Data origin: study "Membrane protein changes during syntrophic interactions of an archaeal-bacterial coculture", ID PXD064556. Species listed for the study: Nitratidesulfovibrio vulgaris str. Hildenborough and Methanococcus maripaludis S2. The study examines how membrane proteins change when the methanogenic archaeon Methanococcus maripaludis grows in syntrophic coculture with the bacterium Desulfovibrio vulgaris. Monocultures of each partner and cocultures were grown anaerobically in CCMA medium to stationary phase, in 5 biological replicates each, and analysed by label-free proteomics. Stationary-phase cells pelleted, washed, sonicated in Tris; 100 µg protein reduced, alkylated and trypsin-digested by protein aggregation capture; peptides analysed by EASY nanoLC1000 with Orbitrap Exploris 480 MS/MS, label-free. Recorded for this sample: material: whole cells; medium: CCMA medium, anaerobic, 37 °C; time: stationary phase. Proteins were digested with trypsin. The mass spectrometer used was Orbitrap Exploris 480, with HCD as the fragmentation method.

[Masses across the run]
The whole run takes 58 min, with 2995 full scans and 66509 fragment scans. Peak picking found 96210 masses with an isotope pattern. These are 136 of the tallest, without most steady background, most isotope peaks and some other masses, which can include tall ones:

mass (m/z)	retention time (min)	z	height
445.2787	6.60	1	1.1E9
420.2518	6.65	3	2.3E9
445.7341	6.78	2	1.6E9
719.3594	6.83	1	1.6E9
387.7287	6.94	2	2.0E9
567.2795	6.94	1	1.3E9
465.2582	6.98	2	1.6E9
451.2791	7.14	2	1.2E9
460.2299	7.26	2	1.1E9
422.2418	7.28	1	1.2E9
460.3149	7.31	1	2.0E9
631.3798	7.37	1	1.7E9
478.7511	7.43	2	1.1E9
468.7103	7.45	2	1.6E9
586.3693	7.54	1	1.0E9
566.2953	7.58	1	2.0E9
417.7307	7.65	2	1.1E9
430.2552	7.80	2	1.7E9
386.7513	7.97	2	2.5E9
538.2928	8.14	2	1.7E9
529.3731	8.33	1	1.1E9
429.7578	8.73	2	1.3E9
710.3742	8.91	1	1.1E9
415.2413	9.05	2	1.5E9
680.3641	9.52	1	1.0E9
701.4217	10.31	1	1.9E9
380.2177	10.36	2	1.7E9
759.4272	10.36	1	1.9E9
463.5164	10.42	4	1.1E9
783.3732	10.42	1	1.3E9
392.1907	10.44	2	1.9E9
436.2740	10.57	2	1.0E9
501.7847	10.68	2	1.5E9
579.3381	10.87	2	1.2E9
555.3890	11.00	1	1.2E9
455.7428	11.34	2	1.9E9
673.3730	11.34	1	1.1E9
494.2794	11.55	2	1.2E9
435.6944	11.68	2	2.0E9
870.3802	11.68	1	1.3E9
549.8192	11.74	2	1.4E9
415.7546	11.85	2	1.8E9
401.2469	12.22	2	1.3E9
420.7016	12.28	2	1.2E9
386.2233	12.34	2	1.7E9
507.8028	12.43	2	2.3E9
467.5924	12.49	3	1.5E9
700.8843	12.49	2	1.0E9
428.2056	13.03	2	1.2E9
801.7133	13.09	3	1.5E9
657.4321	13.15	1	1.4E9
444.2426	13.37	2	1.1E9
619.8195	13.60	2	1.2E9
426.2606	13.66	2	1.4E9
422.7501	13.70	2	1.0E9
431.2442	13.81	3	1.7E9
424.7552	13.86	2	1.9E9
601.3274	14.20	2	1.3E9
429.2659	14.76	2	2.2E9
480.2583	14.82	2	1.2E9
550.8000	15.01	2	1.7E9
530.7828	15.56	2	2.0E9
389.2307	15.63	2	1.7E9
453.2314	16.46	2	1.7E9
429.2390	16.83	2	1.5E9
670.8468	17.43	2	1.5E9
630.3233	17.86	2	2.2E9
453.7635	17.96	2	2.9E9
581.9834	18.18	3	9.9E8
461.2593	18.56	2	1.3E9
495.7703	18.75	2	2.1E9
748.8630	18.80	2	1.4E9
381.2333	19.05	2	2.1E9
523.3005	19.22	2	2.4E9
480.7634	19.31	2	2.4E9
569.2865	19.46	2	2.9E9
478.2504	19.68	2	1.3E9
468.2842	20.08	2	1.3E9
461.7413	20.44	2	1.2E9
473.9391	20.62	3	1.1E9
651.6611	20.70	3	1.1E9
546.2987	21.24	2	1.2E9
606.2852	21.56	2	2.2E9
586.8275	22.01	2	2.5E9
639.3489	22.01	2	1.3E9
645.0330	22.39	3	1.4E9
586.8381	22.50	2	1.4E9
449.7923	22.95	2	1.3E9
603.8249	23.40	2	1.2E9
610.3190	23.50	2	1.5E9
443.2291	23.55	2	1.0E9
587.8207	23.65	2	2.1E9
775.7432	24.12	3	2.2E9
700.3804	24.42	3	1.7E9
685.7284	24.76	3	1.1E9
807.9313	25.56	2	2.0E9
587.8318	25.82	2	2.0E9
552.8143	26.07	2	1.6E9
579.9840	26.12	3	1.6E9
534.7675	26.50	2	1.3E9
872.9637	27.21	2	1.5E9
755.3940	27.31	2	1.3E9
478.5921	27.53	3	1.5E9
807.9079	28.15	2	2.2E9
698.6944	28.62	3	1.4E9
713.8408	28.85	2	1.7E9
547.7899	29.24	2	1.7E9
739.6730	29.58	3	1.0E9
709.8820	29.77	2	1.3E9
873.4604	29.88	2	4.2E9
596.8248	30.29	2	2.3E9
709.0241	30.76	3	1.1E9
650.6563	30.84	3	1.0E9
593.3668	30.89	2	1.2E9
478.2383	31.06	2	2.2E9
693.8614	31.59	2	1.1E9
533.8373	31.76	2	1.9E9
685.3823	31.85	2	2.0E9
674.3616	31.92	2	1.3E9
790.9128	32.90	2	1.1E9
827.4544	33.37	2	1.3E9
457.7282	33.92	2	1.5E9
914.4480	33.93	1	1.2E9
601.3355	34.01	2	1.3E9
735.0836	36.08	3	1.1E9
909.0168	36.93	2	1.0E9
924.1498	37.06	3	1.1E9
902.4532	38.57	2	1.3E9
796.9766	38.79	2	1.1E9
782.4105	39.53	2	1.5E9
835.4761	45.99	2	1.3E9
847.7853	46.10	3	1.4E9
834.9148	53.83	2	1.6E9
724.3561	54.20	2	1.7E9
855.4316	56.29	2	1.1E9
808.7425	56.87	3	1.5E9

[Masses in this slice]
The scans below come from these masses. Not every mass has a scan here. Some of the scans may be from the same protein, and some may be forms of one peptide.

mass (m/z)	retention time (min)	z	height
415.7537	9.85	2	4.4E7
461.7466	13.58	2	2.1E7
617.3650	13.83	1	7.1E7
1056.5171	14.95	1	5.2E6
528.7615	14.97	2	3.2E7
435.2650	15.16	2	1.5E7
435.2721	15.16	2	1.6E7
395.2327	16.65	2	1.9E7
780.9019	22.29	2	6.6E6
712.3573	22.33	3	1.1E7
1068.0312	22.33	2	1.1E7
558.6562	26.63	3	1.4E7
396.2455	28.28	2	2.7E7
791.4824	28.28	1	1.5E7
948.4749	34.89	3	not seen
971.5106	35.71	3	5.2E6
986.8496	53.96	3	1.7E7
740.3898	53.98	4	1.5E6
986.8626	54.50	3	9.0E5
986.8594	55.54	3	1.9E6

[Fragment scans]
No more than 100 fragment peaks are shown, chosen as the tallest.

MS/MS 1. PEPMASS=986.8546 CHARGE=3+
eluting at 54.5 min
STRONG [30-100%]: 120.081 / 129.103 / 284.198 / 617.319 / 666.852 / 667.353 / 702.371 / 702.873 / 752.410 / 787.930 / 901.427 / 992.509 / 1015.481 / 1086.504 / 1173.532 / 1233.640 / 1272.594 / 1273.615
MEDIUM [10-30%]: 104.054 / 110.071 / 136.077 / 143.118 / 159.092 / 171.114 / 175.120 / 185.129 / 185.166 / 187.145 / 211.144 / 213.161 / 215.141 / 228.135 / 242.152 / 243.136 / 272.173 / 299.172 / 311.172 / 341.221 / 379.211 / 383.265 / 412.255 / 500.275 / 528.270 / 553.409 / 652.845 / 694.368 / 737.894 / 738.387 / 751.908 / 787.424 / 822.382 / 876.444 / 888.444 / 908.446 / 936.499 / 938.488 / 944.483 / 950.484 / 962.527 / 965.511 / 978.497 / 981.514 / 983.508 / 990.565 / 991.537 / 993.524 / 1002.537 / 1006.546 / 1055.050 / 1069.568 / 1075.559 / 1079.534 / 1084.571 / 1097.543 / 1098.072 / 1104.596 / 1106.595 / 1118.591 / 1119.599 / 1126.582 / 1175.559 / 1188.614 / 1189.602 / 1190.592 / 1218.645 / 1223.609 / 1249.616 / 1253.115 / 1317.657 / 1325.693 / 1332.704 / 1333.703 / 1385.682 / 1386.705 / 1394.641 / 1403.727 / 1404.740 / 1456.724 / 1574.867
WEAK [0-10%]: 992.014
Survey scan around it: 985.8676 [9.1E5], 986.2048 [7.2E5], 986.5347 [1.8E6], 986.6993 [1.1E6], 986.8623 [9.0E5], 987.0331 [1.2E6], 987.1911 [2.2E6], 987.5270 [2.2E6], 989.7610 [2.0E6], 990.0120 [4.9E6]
Top hit: AGAVIVAAEHAQDVAVALVSANPYFDFGR, probability 90%
Protein: UDP-3-O-acylglucosamine N-acyltransferase (lpxD, Q729I2, Nitratidesulfovibrio vulgaris)
Assignments: 110.071 imm(H), 120.081 imm(F), 136.077 imm(Y), 175.120 y_1+, 228.135 internal-GAV, 242.152 internal-VAA, 284.198 internal-AVI, 299.172 b_4+, 341.221 internal-GAVI, 379.211 y_3+, 383.265 internal-AVIV, 412.255 b_5+, 617.319 b_13++, 666.852 b_14++, 667.353 b_14++ 13C, 702.371 b_15++, 702.873 b_15++ 13C, 751.908 b_16++, 787.424 b_17++, 787.930 b_17++ 13C, 901.427 y_7+, 1015.481 y_8+, 1069.568 b_23-NH3++, 1086.504 y_9+, 1118.591 b_12+, 1173.532 y_10+, 1233.640 b_13+, 1272.594 y_11+, 1332.704 b_14+, 1333.703 b_14+ 13C, 1385.682 y_12+, 1386.705 b_15-NH3+, 1403.727 b_15+, 1404.740 b_15+ 13C, 1456.724 y_13+

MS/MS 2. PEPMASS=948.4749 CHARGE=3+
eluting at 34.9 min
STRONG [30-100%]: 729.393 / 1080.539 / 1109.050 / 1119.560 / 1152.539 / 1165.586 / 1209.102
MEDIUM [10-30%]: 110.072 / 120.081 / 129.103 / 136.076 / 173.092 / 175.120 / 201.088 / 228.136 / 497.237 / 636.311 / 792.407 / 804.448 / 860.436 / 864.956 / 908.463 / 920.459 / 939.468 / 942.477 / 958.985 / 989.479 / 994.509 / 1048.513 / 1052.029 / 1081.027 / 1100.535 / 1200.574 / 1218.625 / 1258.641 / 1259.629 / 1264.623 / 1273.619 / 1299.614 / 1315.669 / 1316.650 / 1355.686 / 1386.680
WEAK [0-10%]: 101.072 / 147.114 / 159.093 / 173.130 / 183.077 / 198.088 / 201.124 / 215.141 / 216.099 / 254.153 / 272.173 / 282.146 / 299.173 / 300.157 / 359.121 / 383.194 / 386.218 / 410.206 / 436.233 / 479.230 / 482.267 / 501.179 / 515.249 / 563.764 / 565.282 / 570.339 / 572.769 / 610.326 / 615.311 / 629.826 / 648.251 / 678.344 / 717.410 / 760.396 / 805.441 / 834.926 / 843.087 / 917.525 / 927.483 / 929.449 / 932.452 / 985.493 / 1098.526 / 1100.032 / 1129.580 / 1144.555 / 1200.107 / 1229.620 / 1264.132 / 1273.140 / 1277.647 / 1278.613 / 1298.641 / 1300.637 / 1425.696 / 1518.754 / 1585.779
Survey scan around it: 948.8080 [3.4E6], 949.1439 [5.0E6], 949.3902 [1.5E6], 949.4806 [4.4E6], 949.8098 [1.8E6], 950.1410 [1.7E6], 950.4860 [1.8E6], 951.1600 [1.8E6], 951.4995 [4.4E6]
Top hit: GEDREVSGVNTLEAAGPDEISFLANPR, probability 90%
Protein: UDP-3-O-acylglucosamine N-acyltransferase (lpxD, Q729I2, Nitratidesulfovibrio vulgaris)
Assignments: 120.081 imm(F), 175.120 y_1+, 272.173 y_2+, 386.218 y_3+, 563.764 b_11-H2O++, 570.339 y_5+, 572.769 b_11++, 629.826 y_11++, 717.410 y_6+, 804.448 y_7+, 917.525 y_8+, 929.449 b_9+, 942.477 precursor-H2O+++, 1144.555 y_10-NH3+, 1258.641 y_11+, 1298.641 y_12-NH3+, 1315.669 y_12+
Probable co-eluting peptide: EAVQSLGGDATSPLYHVAQQGVAEFNR (3+, m/z 948.81): 201.088 b_2+, 300.157 b_3+, 436.233 y_3+, 515.249 b_5+, 636.311 y_5+, 792.407 y_7+, 920.459 y_8+, 1119.560 y_10+, 1218.625 y_11+, 1355.686 y_12+, 1518.754 y_13+

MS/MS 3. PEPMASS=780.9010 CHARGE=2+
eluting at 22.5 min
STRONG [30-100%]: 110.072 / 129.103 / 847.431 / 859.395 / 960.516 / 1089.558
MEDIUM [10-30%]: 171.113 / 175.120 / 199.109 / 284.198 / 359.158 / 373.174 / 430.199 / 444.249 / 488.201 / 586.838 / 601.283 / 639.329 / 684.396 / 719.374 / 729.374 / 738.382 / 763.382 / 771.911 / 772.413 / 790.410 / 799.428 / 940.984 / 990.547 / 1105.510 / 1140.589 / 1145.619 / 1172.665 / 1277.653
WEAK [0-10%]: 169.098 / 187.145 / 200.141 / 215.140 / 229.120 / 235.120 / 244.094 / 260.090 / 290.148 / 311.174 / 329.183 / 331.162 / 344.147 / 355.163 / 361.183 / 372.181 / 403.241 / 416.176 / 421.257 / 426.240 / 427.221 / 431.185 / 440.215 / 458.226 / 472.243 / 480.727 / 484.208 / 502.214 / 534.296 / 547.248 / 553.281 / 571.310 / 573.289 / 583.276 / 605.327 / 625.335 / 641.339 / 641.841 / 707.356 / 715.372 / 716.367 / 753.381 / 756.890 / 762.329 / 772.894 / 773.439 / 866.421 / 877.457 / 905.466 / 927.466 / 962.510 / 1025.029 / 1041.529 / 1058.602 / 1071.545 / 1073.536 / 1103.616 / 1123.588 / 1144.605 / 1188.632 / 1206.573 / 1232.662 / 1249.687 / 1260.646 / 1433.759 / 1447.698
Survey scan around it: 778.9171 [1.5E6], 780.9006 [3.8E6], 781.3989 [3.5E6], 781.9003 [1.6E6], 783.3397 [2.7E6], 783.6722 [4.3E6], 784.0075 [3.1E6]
Top hit: IGSDVEIGANTTIDR, probability 99%
Protein: UDP-3-O-acylglucosamine N-acyltransferase (lpxD, Q729I2, Nitratidesulfovibrio vulgaris)
Assignments: 171.113 b_2+, 175.120 y_1+, 260.090 internal-GSD, 290.148 y_2+, 344.147 internal-DVE, 355.163 b_4-H2O+, 359.158 internal-GSDV, 373.174 b_4+, 444.249 a_5+, 472.243 b_5+, 573.289 a_6+, 583.276 b_6-H2O+, 601.283 b_6+, 605.327 y_5+, 719.374 y_6+, 753.381 b_8-H2O+, 790.410 y_7+, 847.431 y_8+, 960.516 y_9+, 1071.545 y_10-H2O+, 1089.558 y_10+, 1188.632 y_11+, 1447.698 y_14+

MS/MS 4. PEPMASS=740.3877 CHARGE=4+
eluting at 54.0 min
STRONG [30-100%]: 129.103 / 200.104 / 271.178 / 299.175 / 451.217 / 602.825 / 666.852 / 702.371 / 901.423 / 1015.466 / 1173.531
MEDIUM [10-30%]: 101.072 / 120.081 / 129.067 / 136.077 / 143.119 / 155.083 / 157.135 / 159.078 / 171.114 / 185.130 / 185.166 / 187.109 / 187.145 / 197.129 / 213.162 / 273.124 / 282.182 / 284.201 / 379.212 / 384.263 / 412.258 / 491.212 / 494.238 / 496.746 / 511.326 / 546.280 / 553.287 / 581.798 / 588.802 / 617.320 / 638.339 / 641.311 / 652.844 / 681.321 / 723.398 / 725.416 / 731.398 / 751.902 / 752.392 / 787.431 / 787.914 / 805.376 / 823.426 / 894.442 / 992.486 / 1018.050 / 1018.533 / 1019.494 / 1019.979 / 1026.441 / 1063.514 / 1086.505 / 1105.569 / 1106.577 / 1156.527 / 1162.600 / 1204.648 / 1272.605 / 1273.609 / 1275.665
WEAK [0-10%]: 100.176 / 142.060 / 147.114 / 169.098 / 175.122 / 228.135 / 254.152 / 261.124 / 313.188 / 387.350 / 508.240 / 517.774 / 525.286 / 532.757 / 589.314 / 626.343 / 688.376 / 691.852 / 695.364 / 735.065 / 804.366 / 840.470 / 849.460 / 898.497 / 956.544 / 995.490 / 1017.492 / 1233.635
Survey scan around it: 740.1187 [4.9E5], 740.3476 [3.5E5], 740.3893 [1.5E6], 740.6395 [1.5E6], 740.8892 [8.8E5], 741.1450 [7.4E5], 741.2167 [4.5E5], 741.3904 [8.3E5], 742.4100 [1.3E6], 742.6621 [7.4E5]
The same neutral mass as scan 1, at another charge. The peaks in common include scan 1's b_17++, y_1+, y_3+, y_7+, y_8+, y_9+, y_10+ and y_11+.
Top hit: AGAVIVAAEHAQDVAVALVSANPYFDFGR, probability 98%
Protein: UDP-3-O-acylglucosamine N-acyltransferase (lpxD, Q729I2, Nitratidesulfovibrio vulgaris)
Assignments: 101.072 a_2+, 120.081 imm(F), 129.067 b_2+, 136.077 imm(Y), 143.119 internal-AV-CO, 157.135 internal-AL-CO, 159.078 internal-SA, 169.098 internal-VS-H2O, 171.114 internal-AV, 175.122 y_1+, 185.130 internal-AL, 185.166 internal-VI-CO, 187.109 internal-VS, 200.104 b_3+, 213.162 internal-VI, 228.135 internal-GAV, 261.124 internal-PY, 271.178 a_4+, 284.201 internal-AVI, 299.175 b_4+, 379.212 y_3+, 384.263 a_5+, 412.258 b_5+, 451.217 y_7++, 494.238 y_4+, 508.240 y_8++, 511.326 b_6+, 617.320 b_13++, 641.311 y_5+, 666.852 b_14++, 702.371 b_15++, 751.902 b_16++, 787.431 b_17++, 804.366 y_6+, 901.423 y_7+, 1015.466 y_8+, 1086.505 y_9+, 1156.527 y_10-NH3+, 1173.531 y_10+, 1233.635 b_13+, 1272.605 y_11+, 1273.609 y_11+ 13C

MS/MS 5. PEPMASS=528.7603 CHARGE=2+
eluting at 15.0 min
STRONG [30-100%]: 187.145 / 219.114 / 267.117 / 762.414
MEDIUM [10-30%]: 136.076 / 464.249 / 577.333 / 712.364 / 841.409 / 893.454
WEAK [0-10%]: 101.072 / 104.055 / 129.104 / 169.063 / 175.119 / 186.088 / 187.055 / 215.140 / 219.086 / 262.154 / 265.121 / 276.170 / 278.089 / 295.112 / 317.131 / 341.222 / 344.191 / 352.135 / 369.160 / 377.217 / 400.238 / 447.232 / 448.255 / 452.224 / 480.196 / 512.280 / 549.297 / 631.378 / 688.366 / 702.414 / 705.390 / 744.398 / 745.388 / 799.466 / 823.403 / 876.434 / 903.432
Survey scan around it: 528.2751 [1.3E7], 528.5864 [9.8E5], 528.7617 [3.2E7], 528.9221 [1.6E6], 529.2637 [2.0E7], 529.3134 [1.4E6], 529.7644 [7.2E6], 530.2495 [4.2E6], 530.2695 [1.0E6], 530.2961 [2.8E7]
Top hit: YMGQLSTTR, probability 90%
Protein: UDP-3-O-acylglucosamine N-acyltransferase (lpxD, Q729I2, Nitratidesulfovibrio vulgaris)
Assignments: 101.072 imm(Q), 104.055 imm(M), 136.076 imm(Y), 175.119 y_1+, 186.088 internal-GQ, 267.117 a_2+, 276.170 y_2+, 295.112 b_2+, 317.131 internal-MGQ, 344.191 y_6-H2O++, 352.135 b_3+, 377.217 y_3+, 447.232 y_8++, 464.249 y_4+, 480.196 b_4+, 577.333 y_5+, 688.366 y_6-NH3+, 705.390 y_6+, 744.398 y_7-H2O+, 745.388 y_7-NH3+, 762.414 y_7+, 876.434 y_8-NH3+, 893.454 y_8+

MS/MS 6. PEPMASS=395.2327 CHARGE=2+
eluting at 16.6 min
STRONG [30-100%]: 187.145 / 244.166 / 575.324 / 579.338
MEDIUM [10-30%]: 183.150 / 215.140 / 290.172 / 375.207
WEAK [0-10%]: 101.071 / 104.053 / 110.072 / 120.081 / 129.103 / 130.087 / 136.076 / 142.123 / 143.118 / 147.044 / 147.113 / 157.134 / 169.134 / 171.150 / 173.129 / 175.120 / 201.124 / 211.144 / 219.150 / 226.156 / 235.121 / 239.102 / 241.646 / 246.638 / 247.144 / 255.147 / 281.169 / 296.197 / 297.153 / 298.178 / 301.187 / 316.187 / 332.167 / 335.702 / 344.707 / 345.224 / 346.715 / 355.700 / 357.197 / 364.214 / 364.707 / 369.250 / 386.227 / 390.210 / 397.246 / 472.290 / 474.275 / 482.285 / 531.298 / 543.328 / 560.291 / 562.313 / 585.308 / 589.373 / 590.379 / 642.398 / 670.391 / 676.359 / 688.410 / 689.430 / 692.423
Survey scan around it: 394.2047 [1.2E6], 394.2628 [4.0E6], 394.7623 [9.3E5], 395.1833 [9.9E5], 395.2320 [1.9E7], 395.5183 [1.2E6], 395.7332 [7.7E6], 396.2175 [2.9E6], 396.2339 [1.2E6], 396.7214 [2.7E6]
Top hit: TLTVMPK, probability 99%
Protein: UDP-3-O-acylglucosamine N-acyltransferase (lpxD, Q729I2, Nitratidesulfovibrio vulgaris)
Assignments: 104.053 imm(M), 129.103 y_1-H2O+, 130.087 y_1-NH3+, 147.113 y_1+, 173.129 internal-TV-CO, 187.145 a_2+, 201.124 internal-TV, 215.140 b_2+, 226.156 y_2-H2O+, 244.166 y_2+, 298.178 b_3-H2O+, 316.187 b_3+, 332.167 internal-TVM, 335.702 y_6-H2O++, 344.707 y_6++, 357.197 y_3-H2O+, 375.207 y_3+, 386.227 precursor-H2O++, 397.246 b_4-H2O+, 474.275 y_4+, 575.324 y_5+, 670.391 y_6-H2O+, 688.410 y_6+

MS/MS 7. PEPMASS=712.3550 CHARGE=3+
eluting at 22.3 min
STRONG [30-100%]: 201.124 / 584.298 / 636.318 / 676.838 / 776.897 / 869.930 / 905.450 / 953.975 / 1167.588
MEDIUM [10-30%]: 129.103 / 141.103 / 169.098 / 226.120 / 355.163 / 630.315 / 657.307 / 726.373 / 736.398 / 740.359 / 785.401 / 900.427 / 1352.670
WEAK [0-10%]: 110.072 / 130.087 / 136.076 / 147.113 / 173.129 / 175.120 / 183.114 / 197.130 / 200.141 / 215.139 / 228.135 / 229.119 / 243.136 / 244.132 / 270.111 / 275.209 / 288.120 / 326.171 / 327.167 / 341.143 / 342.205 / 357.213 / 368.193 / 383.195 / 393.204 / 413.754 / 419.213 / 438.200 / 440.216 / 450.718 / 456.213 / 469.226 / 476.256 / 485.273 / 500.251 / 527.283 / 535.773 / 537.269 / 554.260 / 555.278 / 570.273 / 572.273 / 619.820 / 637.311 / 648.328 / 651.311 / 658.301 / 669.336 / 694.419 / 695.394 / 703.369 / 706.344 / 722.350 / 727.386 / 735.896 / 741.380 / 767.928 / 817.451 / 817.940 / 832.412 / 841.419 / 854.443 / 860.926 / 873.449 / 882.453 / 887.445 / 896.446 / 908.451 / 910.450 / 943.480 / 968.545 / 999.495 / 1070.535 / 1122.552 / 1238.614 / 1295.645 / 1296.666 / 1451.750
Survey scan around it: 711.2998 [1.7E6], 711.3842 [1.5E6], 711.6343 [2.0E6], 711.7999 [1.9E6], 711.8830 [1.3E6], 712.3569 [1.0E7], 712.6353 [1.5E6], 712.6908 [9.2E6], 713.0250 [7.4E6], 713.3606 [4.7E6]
Top hit: DIPAGETVGGAPAVDKSTYMR, probability 99%
Protein: UDP-3-O-acylglucosamine N-acyltransferase (lpxD, Q729I2, Nitratidesulfovibrio vulgaris)
Assignments: 136.076 imm(Y), 141.103 internal-PA-CO, 169.098 internal-PA, 175.120 y_1+, 201.124 a_2+, 226.120 internal-PAG, 229.119 b_2+, 244.132 internal-DK, 270.111 internal-GET-H2O, 288.120 internal-GET, 326.171 b_3+, 355.163 internal-PAGE, 383.195 internal-PAVD, 393.204 y_6++, 450.718 y_7++, 456.213 internal-PAGET, 469.226 y_3+, 500.251 y_8++, 535.773 y_9++, 555.278 internal-PAGETV, 570.273 y_4+, 584.298 y_10++, 619.820 y_11++, 636.318 y_19+++, 648.328 y_12++, 657.307 y_5+, 676.838 y_13++, 726.373 y_14++, 776.897 y_15++, 785.401 y_6+, 832.412 y_16-H2O++, 841.419 y_16++, 860.926 y_17-H2O++, 869.930 y_17++, 896.446 y_18-H2O++, 900.427 y_7+, 905.450 y_18++, 953.975 y_19++, 999.495 y_8+, 1070.535 y_9+, 1167.588 y_10+, 1295.645 y_12+, 1352.670 y_13+, 1451.750 y_14+

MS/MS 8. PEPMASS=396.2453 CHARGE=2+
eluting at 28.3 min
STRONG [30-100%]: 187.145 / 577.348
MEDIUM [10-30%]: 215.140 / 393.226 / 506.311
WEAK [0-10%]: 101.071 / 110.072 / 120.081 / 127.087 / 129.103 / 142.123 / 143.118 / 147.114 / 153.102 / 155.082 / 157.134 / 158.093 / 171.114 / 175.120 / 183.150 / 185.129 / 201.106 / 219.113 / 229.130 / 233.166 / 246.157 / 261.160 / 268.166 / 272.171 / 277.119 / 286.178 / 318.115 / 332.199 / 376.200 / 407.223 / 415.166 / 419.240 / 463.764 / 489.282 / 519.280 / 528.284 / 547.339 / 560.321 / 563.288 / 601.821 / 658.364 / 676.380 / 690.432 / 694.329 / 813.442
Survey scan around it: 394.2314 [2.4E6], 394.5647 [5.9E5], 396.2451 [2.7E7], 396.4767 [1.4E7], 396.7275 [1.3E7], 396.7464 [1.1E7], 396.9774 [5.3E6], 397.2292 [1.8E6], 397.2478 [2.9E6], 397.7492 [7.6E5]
Top hit: TLALFAR, probability 99%
Protein: UDP-3-O-acylglucosamine N-acyltransferase (lpxD, Q729I2, Nitratidesulfovibrio vulgaris)
Assignments: 120.081 imm(F), 157.134 internal-LA-CO, 158.093 y_1-NH3+, 175.120 y_1+, 185.129 internal-LA, 187.145 a_2+, 215.140 b_2+, 219.113 internal-FA, 229.130 y_2-NH3+, 233.166 internal-LF-CO, 246.157 y_2+, 261.160 internal-LF, 268.166 b_3-H2O+, 286.178 b_3+, 332.199 internal-ALF, 376.200 y_3-NH3+, 393.226 y_3+, 489.282 y_4-NH3+, 506.311 y_4+, 560.321 y_5-NH3+, 577.348 y_5+, 690.432 y_6+
Probable co-eluting peptide: IGPLFEIHEKFPR (4+, m/z 396.48): 171.114 b_2+, 272.171 y_2+, 419.240 y_3+, 547.339 y_4+, 676.380 y_5+, 813.442 y_6+

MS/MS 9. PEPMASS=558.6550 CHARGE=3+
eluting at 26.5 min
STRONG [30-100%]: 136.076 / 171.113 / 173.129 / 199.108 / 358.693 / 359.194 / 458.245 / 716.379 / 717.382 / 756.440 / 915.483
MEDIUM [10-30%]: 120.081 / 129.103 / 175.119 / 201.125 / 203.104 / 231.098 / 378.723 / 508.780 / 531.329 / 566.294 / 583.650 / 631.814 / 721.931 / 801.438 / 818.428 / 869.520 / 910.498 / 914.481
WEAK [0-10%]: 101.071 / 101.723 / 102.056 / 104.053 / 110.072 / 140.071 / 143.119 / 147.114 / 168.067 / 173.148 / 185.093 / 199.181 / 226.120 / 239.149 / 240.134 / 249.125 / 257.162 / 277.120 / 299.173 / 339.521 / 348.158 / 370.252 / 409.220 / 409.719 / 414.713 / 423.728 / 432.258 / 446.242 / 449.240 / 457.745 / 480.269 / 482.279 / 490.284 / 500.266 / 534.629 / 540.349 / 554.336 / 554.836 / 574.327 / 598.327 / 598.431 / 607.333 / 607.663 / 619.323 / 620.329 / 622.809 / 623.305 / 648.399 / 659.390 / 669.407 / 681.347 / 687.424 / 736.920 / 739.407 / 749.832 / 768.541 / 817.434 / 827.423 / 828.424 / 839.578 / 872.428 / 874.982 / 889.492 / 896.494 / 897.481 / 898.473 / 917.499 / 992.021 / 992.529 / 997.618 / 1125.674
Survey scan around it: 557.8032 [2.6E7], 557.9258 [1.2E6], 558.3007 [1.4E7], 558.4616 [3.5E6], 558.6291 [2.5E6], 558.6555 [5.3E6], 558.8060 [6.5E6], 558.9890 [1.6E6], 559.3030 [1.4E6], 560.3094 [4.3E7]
Top hit: TEFGIQKIPQVGTVR with an M+1 precursor, probability 99%
Protein: UDP-3-O-acylglucosamine N-acyltransferase (lpxD, Q729I2, Nitratidesulfovibrio vulgaris)
Assignments: 101.071 imm(Q), 102.056 imm(E), 120.081 imm(F), 175.119 y_1+, 203.104 a_2+, 231.098 b_2+, 257.162 y_2-NH3+, 299.173 internal-GIQ, 378.723 y_7++, 432.258 y_4+, 446.242 internal-FGIQ, 531.329 y_5+, 554.336 y_10-H2O++, 554.836 y_10-NH3++, 648.399 y_12++, 659.390 y_6+, 721.931 y_13++, 739.407 y_7-NH3+, 756.440 y_7+, 869.520 y_8+, 997.618 y_9+, 1125.674 y_10+

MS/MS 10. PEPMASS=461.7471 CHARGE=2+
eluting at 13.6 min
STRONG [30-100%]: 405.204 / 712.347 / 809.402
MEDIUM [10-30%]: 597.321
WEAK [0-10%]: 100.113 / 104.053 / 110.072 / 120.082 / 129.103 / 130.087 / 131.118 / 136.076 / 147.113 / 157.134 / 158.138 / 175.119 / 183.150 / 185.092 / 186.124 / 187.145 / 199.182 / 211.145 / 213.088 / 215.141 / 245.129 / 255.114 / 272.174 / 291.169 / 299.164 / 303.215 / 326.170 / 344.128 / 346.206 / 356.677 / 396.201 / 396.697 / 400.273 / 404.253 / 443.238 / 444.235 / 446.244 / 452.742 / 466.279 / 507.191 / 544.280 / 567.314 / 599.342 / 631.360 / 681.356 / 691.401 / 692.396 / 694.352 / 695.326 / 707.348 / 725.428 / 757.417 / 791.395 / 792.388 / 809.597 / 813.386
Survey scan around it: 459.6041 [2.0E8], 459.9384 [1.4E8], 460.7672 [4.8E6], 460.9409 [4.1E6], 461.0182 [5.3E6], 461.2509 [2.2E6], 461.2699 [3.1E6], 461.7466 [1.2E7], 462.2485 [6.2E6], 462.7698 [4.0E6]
Top hit: LPDMYKR, probability 99%
Protein: UDP-3-O-acylglucosamine N-acyltransferase (lpxD, Q729I2, Nitratidesulfovibrio vulgaris)
Assignments: 104.053 imm(M), 136.076 imm(Y), 175.119 y_1+, 183.150 a_2+, 185.092 internal-PD-CO, 211.145 b_2+, 213.088 internal-PD, 299.164 y_4++, 303.215 y_2+, 326.170 b_3+, 344.128 internal-PDM, 356.677 y_5++, 396.201 y_6-H2O++, 405.204 y_6++, 452.742 precursor-H2O++, 466.279 y_3+, 507.191 internal-PDMY, 597.321 y_4+, 695.326 y_5-NH3+, 712.347 y_5+, 791.395 y_6-H2O+, 809.402 y_6+

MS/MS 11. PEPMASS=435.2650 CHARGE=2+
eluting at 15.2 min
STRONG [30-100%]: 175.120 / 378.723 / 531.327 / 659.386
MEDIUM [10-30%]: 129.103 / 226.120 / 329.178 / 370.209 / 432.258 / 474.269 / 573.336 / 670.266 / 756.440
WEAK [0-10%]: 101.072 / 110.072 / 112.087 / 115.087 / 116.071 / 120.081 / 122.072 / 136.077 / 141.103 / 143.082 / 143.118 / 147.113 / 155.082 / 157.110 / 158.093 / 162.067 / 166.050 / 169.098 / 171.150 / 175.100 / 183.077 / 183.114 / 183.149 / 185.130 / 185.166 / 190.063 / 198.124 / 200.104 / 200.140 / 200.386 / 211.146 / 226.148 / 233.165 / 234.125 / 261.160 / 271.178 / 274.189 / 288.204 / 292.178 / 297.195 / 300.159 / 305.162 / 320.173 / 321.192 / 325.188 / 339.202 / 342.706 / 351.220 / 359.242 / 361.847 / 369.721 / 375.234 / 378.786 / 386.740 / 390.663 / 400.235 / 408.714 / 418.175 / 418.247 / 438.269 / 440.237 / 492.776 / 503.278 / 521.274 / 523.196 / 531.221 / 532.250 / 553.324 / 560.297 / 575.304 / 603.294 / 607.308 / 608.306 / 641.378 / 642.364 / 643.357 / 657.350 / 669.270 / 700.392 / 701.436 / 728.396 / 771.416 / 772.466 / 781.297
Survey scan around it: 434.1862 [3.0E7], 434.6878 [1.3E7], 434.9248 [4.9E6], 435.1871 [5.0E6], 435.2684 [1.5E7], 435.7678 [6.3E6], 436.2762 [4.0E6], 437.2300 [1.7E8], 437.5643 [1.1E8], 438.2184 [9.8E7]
Top hit: IPQVGTVR, probability 99%
Protein: UDP-3-O-acylglucosamine N-acyltransferase (lpxD, Q729I2, Nitratidesulfovibrio vulgaris)
Assignments: 101.072 imm(Q), 112.087 imm(R-NH3), 157.110 y_1-H2O+, 158.093 y_1-NH3+, 175.120 y_1+, 183.149 a_2+, 198.124 internal-PQ-CO, 211.146 b_2+, 226.120 internal-PQ, 274.189 y_2+, 321.192 b_3-H2O+, 325.188 internal-PQV, 339.202 b_3+, 369.721 y_7-H2O++, 370.209 y_7-NH3++, 375.234 y_3+, 378.723 y_7++, 432.258 y_4+, 438.269 b_4+, 531.327 y_5+, 641.378 y_6-H2O+, 642.364 y_6-NH3+, 659.386 y_6+, 756.440 y_7+

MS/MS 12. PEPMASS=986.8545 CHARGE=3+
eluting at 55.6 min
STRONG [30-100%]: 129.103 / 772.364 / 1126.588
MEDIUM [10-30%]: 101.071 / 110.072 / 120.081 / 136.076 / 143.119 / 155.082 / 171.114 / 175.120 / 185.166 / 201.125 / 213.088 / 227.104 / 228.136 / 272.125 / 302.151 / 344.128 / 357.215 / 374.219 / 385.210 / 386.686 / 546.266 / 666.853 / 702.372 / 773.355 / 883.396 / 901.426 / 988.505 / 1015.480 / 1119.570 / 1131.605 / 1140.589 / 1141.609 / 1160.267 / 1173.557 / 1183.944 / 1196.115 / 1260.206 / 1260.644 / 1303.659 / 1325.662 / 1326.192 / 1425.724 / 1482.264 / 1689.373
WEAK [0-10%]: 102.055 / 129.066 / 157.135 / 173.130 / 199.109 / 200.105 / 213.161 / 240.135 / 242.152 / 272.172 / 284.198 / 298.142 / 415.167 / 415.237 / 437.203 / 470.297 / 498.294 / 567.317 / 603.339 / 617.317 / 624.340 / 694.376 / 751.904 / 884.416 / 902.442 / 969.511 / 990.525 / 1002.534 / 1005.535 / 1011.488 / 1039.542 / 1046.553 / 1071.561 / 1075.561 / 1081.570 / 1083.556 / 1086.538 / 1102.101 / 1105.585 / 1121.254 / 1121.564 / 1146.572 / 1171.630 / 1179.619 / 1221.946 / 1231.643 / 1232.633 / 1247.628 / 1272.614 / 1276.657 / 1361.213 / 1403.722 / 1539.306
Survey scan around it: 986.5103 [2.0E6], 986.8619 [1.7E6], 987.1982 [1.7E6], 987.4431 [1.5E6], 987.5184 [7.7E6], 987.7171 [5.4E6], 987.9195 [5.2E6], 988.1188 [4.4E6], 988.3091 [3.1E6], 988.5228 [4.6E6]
The same precursor as scan 1. The peaks in common include scan 1's b_14++, b_15+, b_15++, b_16++, y_1+, y_7+, y_8+ and y_11+.
Top hit: AGAVIVAAEHAQDVAVALVSANPYFDFGR, probability 90%
Protein: UDP-3-O-acylglucosamine N-acyltransferase (lpxD, Q729I2, Nitratidesulfovibrio vulgaris)
Assignments: 101.071 a_2+, 102.055 imm(E), 110.072 imm(H), 120.081 imm(F), 129.066 b_2+, 136.076 imm(Y), 175.120 y_1+, 200.105 b_3+, 617.317 b_13++, 666.853 b_14++, 702.372 b_15++, 751.904 b_16++, 901.426 y_7+, 1015.480 y_8+, 1272.614 y_11+, 1403.722 b_15+

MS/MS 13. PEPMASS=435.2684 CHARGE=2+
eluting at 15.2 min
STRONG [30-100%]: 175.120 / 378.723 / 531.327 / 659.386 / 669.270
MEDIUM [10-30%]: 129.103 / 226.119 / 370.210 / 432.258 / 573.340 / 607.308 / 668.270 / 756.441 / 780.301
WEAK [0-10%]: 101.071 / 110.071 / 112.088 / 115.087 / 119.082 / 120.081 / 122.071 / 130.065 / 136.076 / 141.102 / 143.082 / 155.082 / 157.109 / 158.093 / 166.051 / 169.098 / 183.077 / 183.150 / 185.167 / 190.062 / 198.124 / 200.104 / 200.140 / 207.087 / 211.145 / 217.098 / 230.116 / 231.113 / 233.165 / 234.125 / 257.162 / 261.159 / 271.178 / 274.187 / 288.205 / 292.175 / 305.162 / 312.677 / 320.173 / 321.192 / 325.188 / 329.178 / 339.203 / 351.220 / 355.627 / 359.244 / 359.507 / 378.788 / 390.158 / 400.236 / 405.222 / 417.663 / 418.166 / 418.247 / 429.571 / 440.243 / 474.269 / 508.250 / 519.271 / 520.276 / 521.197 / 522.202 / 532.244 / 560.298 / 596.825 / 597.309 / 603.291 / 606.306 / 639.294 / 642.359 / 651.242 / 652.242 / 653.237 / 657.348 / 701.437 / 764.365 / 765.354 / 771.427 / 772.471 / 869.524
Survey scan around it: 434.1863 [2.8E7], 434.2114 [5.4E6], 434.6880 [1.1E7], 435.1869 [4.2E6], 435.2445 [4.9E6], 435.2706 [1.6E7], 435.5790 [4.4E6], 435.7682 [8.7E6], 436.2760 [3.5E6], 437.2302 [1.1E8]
The same precursor as scan 11 and at about the same time. Recurring here: scan 11's b_3+, y_1+, y_2+, y_4+, y_5+, y_6+, y_7+ and y_7++.
Top hit: IPQVGTVR, probability 99%
Protein: UDP-3-O-acylglucosamine N-acyltransferase (lpxD, Q729I2, Nitratidesulfovibrio vulgaris)
Assignments: 101.071 imm(Q), 112.088 imm(R-NH3), 157.109 y_1-H2O+, 158.093 y_1-NH3+, 175.120 y_1+, 183.150 a_2+, 198.124 internal-PQ-CO, 211.145 b_2+, 226.119 internal-PQ, 257.162 y_2-NH3+, 274.187 y_2+, 321.192 b_3-H2O+, 325.188 internal-PQV, 339.203 b_3+, 370.210 y_7-NH3++, 378.723 y_7++, 432.258 y_4+, 531.327 y_5+, 642.359 y_6-NH3+, 659.386 y_6+, 756.441 y_7+, 869.524 precursor+

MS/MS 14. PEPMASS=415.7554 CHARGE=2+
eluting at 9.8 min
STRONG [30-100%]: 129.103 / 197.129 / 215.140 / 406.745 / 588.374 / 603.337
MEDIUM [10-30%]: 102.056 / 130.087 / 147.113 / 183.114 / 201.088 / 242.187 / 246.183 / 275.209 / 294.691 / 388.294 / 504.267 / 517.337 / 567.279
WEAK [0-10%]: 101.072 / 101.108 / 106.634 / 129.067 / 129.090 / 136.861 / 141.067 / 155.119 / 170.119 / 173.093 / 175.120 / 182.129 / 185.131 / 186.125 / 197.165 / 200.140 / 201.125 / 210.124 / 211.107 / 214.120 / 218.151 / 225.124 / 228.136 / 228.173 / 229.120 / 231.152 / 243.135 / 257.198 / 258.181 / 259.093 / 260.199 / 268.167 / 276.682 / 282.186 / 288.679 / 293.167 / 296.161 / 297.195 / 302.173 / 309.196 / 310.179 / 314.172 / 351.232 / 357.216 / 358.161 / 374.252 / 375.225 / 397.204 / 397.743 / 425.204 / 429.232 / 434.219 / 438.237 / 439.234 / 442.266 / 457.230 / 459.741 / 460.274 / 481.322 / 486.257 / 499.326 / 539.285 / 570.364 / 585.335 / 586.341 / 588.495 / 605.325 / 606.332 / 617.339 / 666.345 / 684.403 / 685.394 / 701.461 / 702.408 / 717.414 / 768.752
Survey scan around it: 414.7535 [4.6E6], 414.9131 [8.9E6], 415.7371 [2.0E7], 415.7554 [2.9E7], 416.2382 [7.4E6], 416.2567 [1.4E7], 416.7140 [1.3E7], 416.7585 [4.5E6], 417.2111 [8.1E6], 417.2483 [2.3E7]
Top hit: ELAELKK, probability 99%
Protein: UDP-3-O-acylglucosamine N-acyltransferase (lpxD, Q729I2, Nitratidesulfovibrio vulgaris)
Assignments: 101.108 imm(K), 102.056 a_1+, 129.103 y_1-H2O+, 130.087 y_1-NH3+, 147.113 y_1+, 173.093 internal-AE-CO, 185.131 internal-LA, 201.088 internal-AE, 215.140 a_2+, 225.124 b_2-H2O+, 242.187 internal-LK, 243.135 b_2+, 257.198 y_2-H2O+, 258.181 y_2-NH3+, 275.209 y_2+, 294.691 y_5++, 296.161 b_3-H2O+, 314.172 b_3+, 351.232 y_6++, 388.294 y_3+, 406.745 precursor-H2O++, 425.204 b_4-H2O+, 442.266 internal-AELK, 499.326 y_4-H2O+, 517.337 y_4+, 570.364 y_5-H2O+, 588.374 y_5+, 701.461 y_6+

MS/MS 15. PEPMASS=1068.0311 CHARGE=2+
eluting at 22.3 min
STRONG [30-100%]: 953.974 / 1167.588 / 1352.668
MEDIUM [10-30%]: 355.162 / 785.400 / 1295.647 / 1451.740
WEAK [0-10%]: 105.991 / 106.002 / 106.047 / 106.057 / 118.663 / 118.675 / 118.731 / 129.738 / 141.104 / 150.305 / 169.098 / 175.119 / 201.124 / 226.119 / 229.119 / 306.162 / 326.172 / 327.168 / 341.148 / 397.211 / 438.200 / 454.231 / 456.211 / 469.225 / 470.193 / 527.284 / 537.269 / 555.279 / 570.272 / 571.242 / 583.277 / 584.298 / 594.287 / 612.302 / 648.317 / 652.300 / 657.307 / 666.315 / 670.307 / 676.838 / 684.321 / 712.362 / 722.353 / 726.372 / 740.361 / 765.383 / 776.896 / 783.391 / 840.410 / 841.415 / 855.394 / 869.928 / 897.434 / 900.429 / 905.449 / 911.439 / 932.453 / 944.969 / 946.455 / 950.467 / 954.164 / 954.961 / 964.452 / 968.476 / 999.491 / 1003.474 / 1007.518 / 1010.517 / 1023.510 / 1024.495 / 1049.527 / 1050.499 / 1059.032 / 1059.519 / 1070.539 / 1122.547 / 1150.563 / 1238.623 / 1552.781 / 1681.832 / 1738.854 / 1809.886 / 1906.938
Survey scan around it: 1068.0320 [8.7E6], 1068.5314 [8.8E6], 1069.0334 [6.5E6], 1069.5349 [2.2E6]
Same neutral mass as scan 7, in a different charge state and at about the same time. The peaks in common include scan 7's y_13++, y_14+, y_14++, y_15++, y_16++, y_17++, y_18++ and y_19++.
Top hit: DIPAGETVGGAPAVDKSTYMR, probability 99%
Protein: UDP-3-O-acylglucosamine N-acyltransferase (lpxD, Q729I2, Nitratidesulfovibrio vulgaris)
Assignments: 141.104 internal-PA-CO, 169.098 internal-PA, 175.119 y_1+, 201.124 a_2+, 226.119 internal-PAG, 229.119 b_2+, 306.162 y_2+, 326.172 b_3+, 355.162 internal-PAGE, 397.211 b_4+, 454.231 b_5+, 456.211 internal-PAGET, 469.225 y_3+, 555.279 a_6+, 570.272 y_4+, 583.277 b_6+, 584.298 y_10++, 657.307 y_5+, 666.315 b_7-H2O+, 676.838 y_13++, 684.321 b_7+, 726.372 y_14++, 765.383 b_8-H2O+, 776.896 y_15++, 783.391 b_8+, 785.400 y_6+, 840.410 b_9+, 841.415 y_16++, 869.928 y_17++, 897.434 b_10+, 900.429 y_7+, 905.449 y_18++, 944.969 y_19-H2O++, 950.467 b_11-H2O+, 953.974 y_19++, 968.476 b_11+, 999.491 y_8+, 1010.517 y_20++, 1059.032 precursor-H2O++, 1059.519 precursor-NH3++, 1070.539 y_9+, 1150.563 y_10-NH3+, 1167.588 y_10+, 1238.623 y_11+, 1295.647 y_12+, 1352.668 y_13+, 1451.740 y_14+, 1552.781 y_15+, 1681.832 y_16+, 1738.854 y_17+, 1809.886 y_18+, 1906.938 y_19+

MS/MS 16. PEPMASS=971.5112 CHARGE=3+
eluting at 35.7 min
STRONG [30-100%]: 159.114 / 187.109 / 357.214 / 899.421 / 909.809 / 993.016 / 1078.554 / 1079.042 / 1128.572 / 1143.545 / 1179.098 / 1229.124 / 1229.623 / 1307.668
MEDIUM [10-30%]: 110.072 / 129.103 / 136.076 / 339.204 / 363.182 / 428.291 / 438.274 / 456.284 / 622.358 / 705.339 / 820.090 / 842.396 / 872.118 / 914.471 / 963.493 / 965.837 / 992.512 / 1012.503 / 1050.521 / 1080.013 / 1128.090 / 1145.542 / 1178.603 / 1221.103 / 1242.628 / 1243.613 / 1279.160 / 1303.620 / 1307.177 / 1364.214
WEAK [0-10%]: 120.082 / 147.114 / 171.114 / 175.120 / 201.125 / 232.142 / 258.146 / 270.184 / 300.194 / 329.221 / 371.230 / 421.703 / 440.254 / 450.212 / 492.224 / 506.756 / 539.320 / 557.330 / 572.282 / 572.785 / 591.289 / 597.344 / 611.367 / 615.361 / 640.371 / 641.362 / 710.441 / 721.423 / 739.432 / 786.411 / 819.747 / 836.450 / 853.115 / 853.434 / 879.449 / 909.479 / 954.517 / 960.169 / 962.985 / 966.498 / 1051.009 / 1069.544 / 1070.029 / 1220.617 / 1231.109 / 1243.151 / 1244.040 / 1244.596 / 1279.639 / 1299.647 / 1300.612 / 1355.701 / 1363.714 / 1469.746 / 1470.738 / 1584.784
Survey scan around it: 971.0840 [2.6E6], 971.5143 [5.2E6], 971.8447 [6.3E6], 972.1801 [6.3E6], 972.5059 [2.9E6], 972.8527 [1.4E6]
Top hit: SVLGVTTVGDGTKIDNLVMLGHNVEMGR, probability 99%
Protein: UDP-3-O-acylglucosamine N-acyltransferase (lpxD, Q729I2, Nitratidesulfovibrio vulgaris)
Assignments: 110.072 imm(H), 159.114 a_2+, 171.114 internal-LG, 175.120 y_1+, 187.109 b_2+, 201.125 internal-VT, 232.142 y_2+, 258.146 internal-GVT, 270.184 internal-VLG, 300.194 b_3+, 329.221 a_4+, 339.204 b_4-H2O+, 357.214 b_4+, 363.182 y_3+, 371.230 internal-LGVT, 421.703 y_7++, 428.291 a_5+, 438.274 b_5-H2O+, 450.212 y_8++, 456.284 b_5+, 492.224 y_4+, 506.756 y_9++, 539.320 b_6-H2O+, 557.330 b_6+, 572.282 y_10++, 572.785 y_10++ 13C, 591.289 y_5+, 640.371 b_7-H2O+, 705.339 y_6+, 739.432 b_8-H2O+, 842.396 y_7+, 899.421 y_8+, 909.479 y_26+++, 965.837 precursor-NH3+++, 992.512 y_18++, 993.016 y_18++ 13C, 1012.503 y_9+, 1069.544 b_12-H2O+, 1070.029 y_20-NH3++, 1078.554 y_20++, 1128.090 y_21++, 1143.545 y_10+, 1178.603 y_22++, 1179.098 y_22++ 13C, 1220.617 y_23-NH3++, 1229.124 y_23++, 1242.628 y_11+, 1307.177 y_25++, 1355.701 y_12+, 1363.714 y_26++, 1364.214 y_26++ 13C, 1469.746 y_13+, 1470.738 y_13+ 13C, 1584.784 y_14+

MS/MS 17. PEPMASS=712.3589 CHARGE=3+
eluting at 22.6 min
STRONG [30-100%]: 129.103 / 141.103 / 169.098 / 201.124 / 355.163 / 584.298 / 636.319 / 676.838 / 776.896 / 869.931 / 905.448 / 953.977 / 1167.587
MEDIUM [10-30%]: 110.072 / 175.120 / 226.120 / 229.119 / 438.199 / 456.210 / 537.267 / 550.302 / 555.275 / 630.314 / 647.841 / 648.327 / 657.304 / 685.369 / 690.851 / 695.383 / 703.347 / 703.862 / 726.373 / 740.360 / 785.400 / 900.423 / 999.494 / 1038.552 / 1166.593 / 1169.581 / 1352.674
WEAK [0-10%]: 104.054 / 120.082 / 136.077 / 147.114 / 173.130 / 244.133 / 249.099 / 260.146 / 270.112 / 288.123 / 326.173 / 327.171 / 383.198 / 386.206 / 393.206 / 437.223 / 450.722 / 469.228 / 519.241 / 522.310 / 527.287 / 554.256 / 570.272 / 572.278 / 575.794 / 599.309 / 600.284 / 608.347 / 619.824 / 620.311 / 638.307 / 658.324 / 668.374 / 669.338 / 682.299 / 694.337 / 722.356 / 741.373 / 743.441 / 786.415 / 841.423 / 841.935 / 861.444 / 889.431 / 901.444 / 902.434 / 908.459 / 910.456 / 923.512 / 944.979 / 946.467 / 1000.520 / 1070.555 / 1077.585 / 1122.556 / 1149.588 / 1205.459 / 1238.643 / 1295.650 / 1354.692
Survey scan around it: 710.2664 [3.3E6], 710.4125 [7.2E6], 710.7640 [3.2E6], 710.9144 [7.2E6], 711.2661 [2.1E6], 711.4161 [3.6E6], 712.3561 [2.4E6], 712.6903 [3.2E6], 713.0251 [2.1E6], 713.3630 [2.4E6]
The same neutral mass as scan 15, at another charge and at about the same time. Recurring here: scan 15's y_13+, y_13++, y_14++, y_15++, y_16++, y_17++, y_18++ and y_19++.
Top hit: DIPAGETVGGAPAVDKSTYMR, probability 99%
Protein: UDP-3-O-acylglucosamine N-acyltransferase (lpxD, Q729I2, Nitratidesulfovibrio vulgaris)
Assignments: 104.054 imm(M), 136.077 imm(Y), 141.103 internal-PA-CO, 169.098 internal-PA, 175.120 y_1+, 201.124 a_2+, 226.120 internal-PAG, 229.119 b_2+, 244.133 internal-DK, 270.112 internal-GET-H2O, 288.123 internal-GET, 326.173 b_3+, 355.163 internal-PAGE, 383.198 internal-PAVD, 393.206 y_6++, 450.722 y_7++, 456.210 internal-PAGET, 469.228 y_3+, 570.272 y_4+, 584.298 y_10++, 619.824 y_11++, 636.319 y_19+++, 648.327 y_12++, 657.304 y_5+, 676.838 y_13++, 726.373 y_14++, 776.896 y_15++, 785.400 y_6+, 841.423 y_16++, 869.931 y_17++, 900.423 y_7+, 905.448 y_18++, 944.979 y_19-H2O++, 953.977 y_19++, 999.494 y_8+, 1149.588 y_10-H2O+, 1167.587 y_10+, 1295.650 y_12+, 1352.674 y_13+

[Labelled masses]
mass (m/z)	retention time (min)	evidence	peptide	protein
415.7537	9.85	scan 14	ELAELKK	lpxD
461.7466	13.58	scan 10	LPDMYKR	lpxD
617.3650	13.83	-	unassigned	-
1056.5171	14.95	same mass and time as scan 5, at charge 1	YMGQLSTTR	lpxD
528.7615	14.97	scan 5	YMGQLSTTR	lpxD
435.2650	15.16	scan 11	IPQVGTVR	lpxD
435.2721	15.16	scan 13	IPQVGTVR	lpxD
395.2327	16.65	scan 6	TLTVMPK	lpxD
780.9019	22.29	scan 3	IGSDVEIGANTTIDR	lpxD
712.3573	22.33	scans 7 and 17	DIPAGETVGGAPAVDKSTYMR	lpxD
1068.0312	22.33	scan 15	DIPAGETVGGAPAVDKSTYMR	lpxD
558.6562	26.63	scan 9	TEFGIQKIPQVGTVR with an M+1 precursor	lpxD
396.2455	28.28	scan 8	TLALFAR	lpxD
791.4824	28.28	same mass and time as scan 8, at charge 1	TLALFAR	lpxD
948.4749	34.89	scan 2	GEDREVSGVNTLEAAGPDEISFLANPR	lpxD
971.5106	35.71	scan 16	SVLGVTTVGDGTKIDNLVMLGHNVEMGR	lpxD
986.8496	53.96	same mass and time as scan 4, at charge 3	AGAVIVAAEHAQDVAVALVSANPYFDFGR	lpxD
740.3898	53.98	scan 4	AGAVIVAAEHAQDVAVALVSANPYFDFGR	lpxD
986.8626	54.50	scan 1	AGAVIVAAEHAQDVAVALVSANPYFDFGR	lpxD
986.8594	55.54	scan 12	AGAVIVAAEHAQDVAVALVSANPYFDFGR	lpxD

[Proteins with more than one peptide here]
- Scans 1, 2, 3, 4, 5, 6, 7, 8, 9, 10, 11, 12, 13, 14, 15, 16 and 17: 12 peptides of UDP-3-O-acylglucosamine N-acyltransferase (lpxD, Q729I2, Nitratidesulfovibrio vulgaris). These scans cover residues 18-89, 185-242, 291-325 and 332-338 of its 344 residues.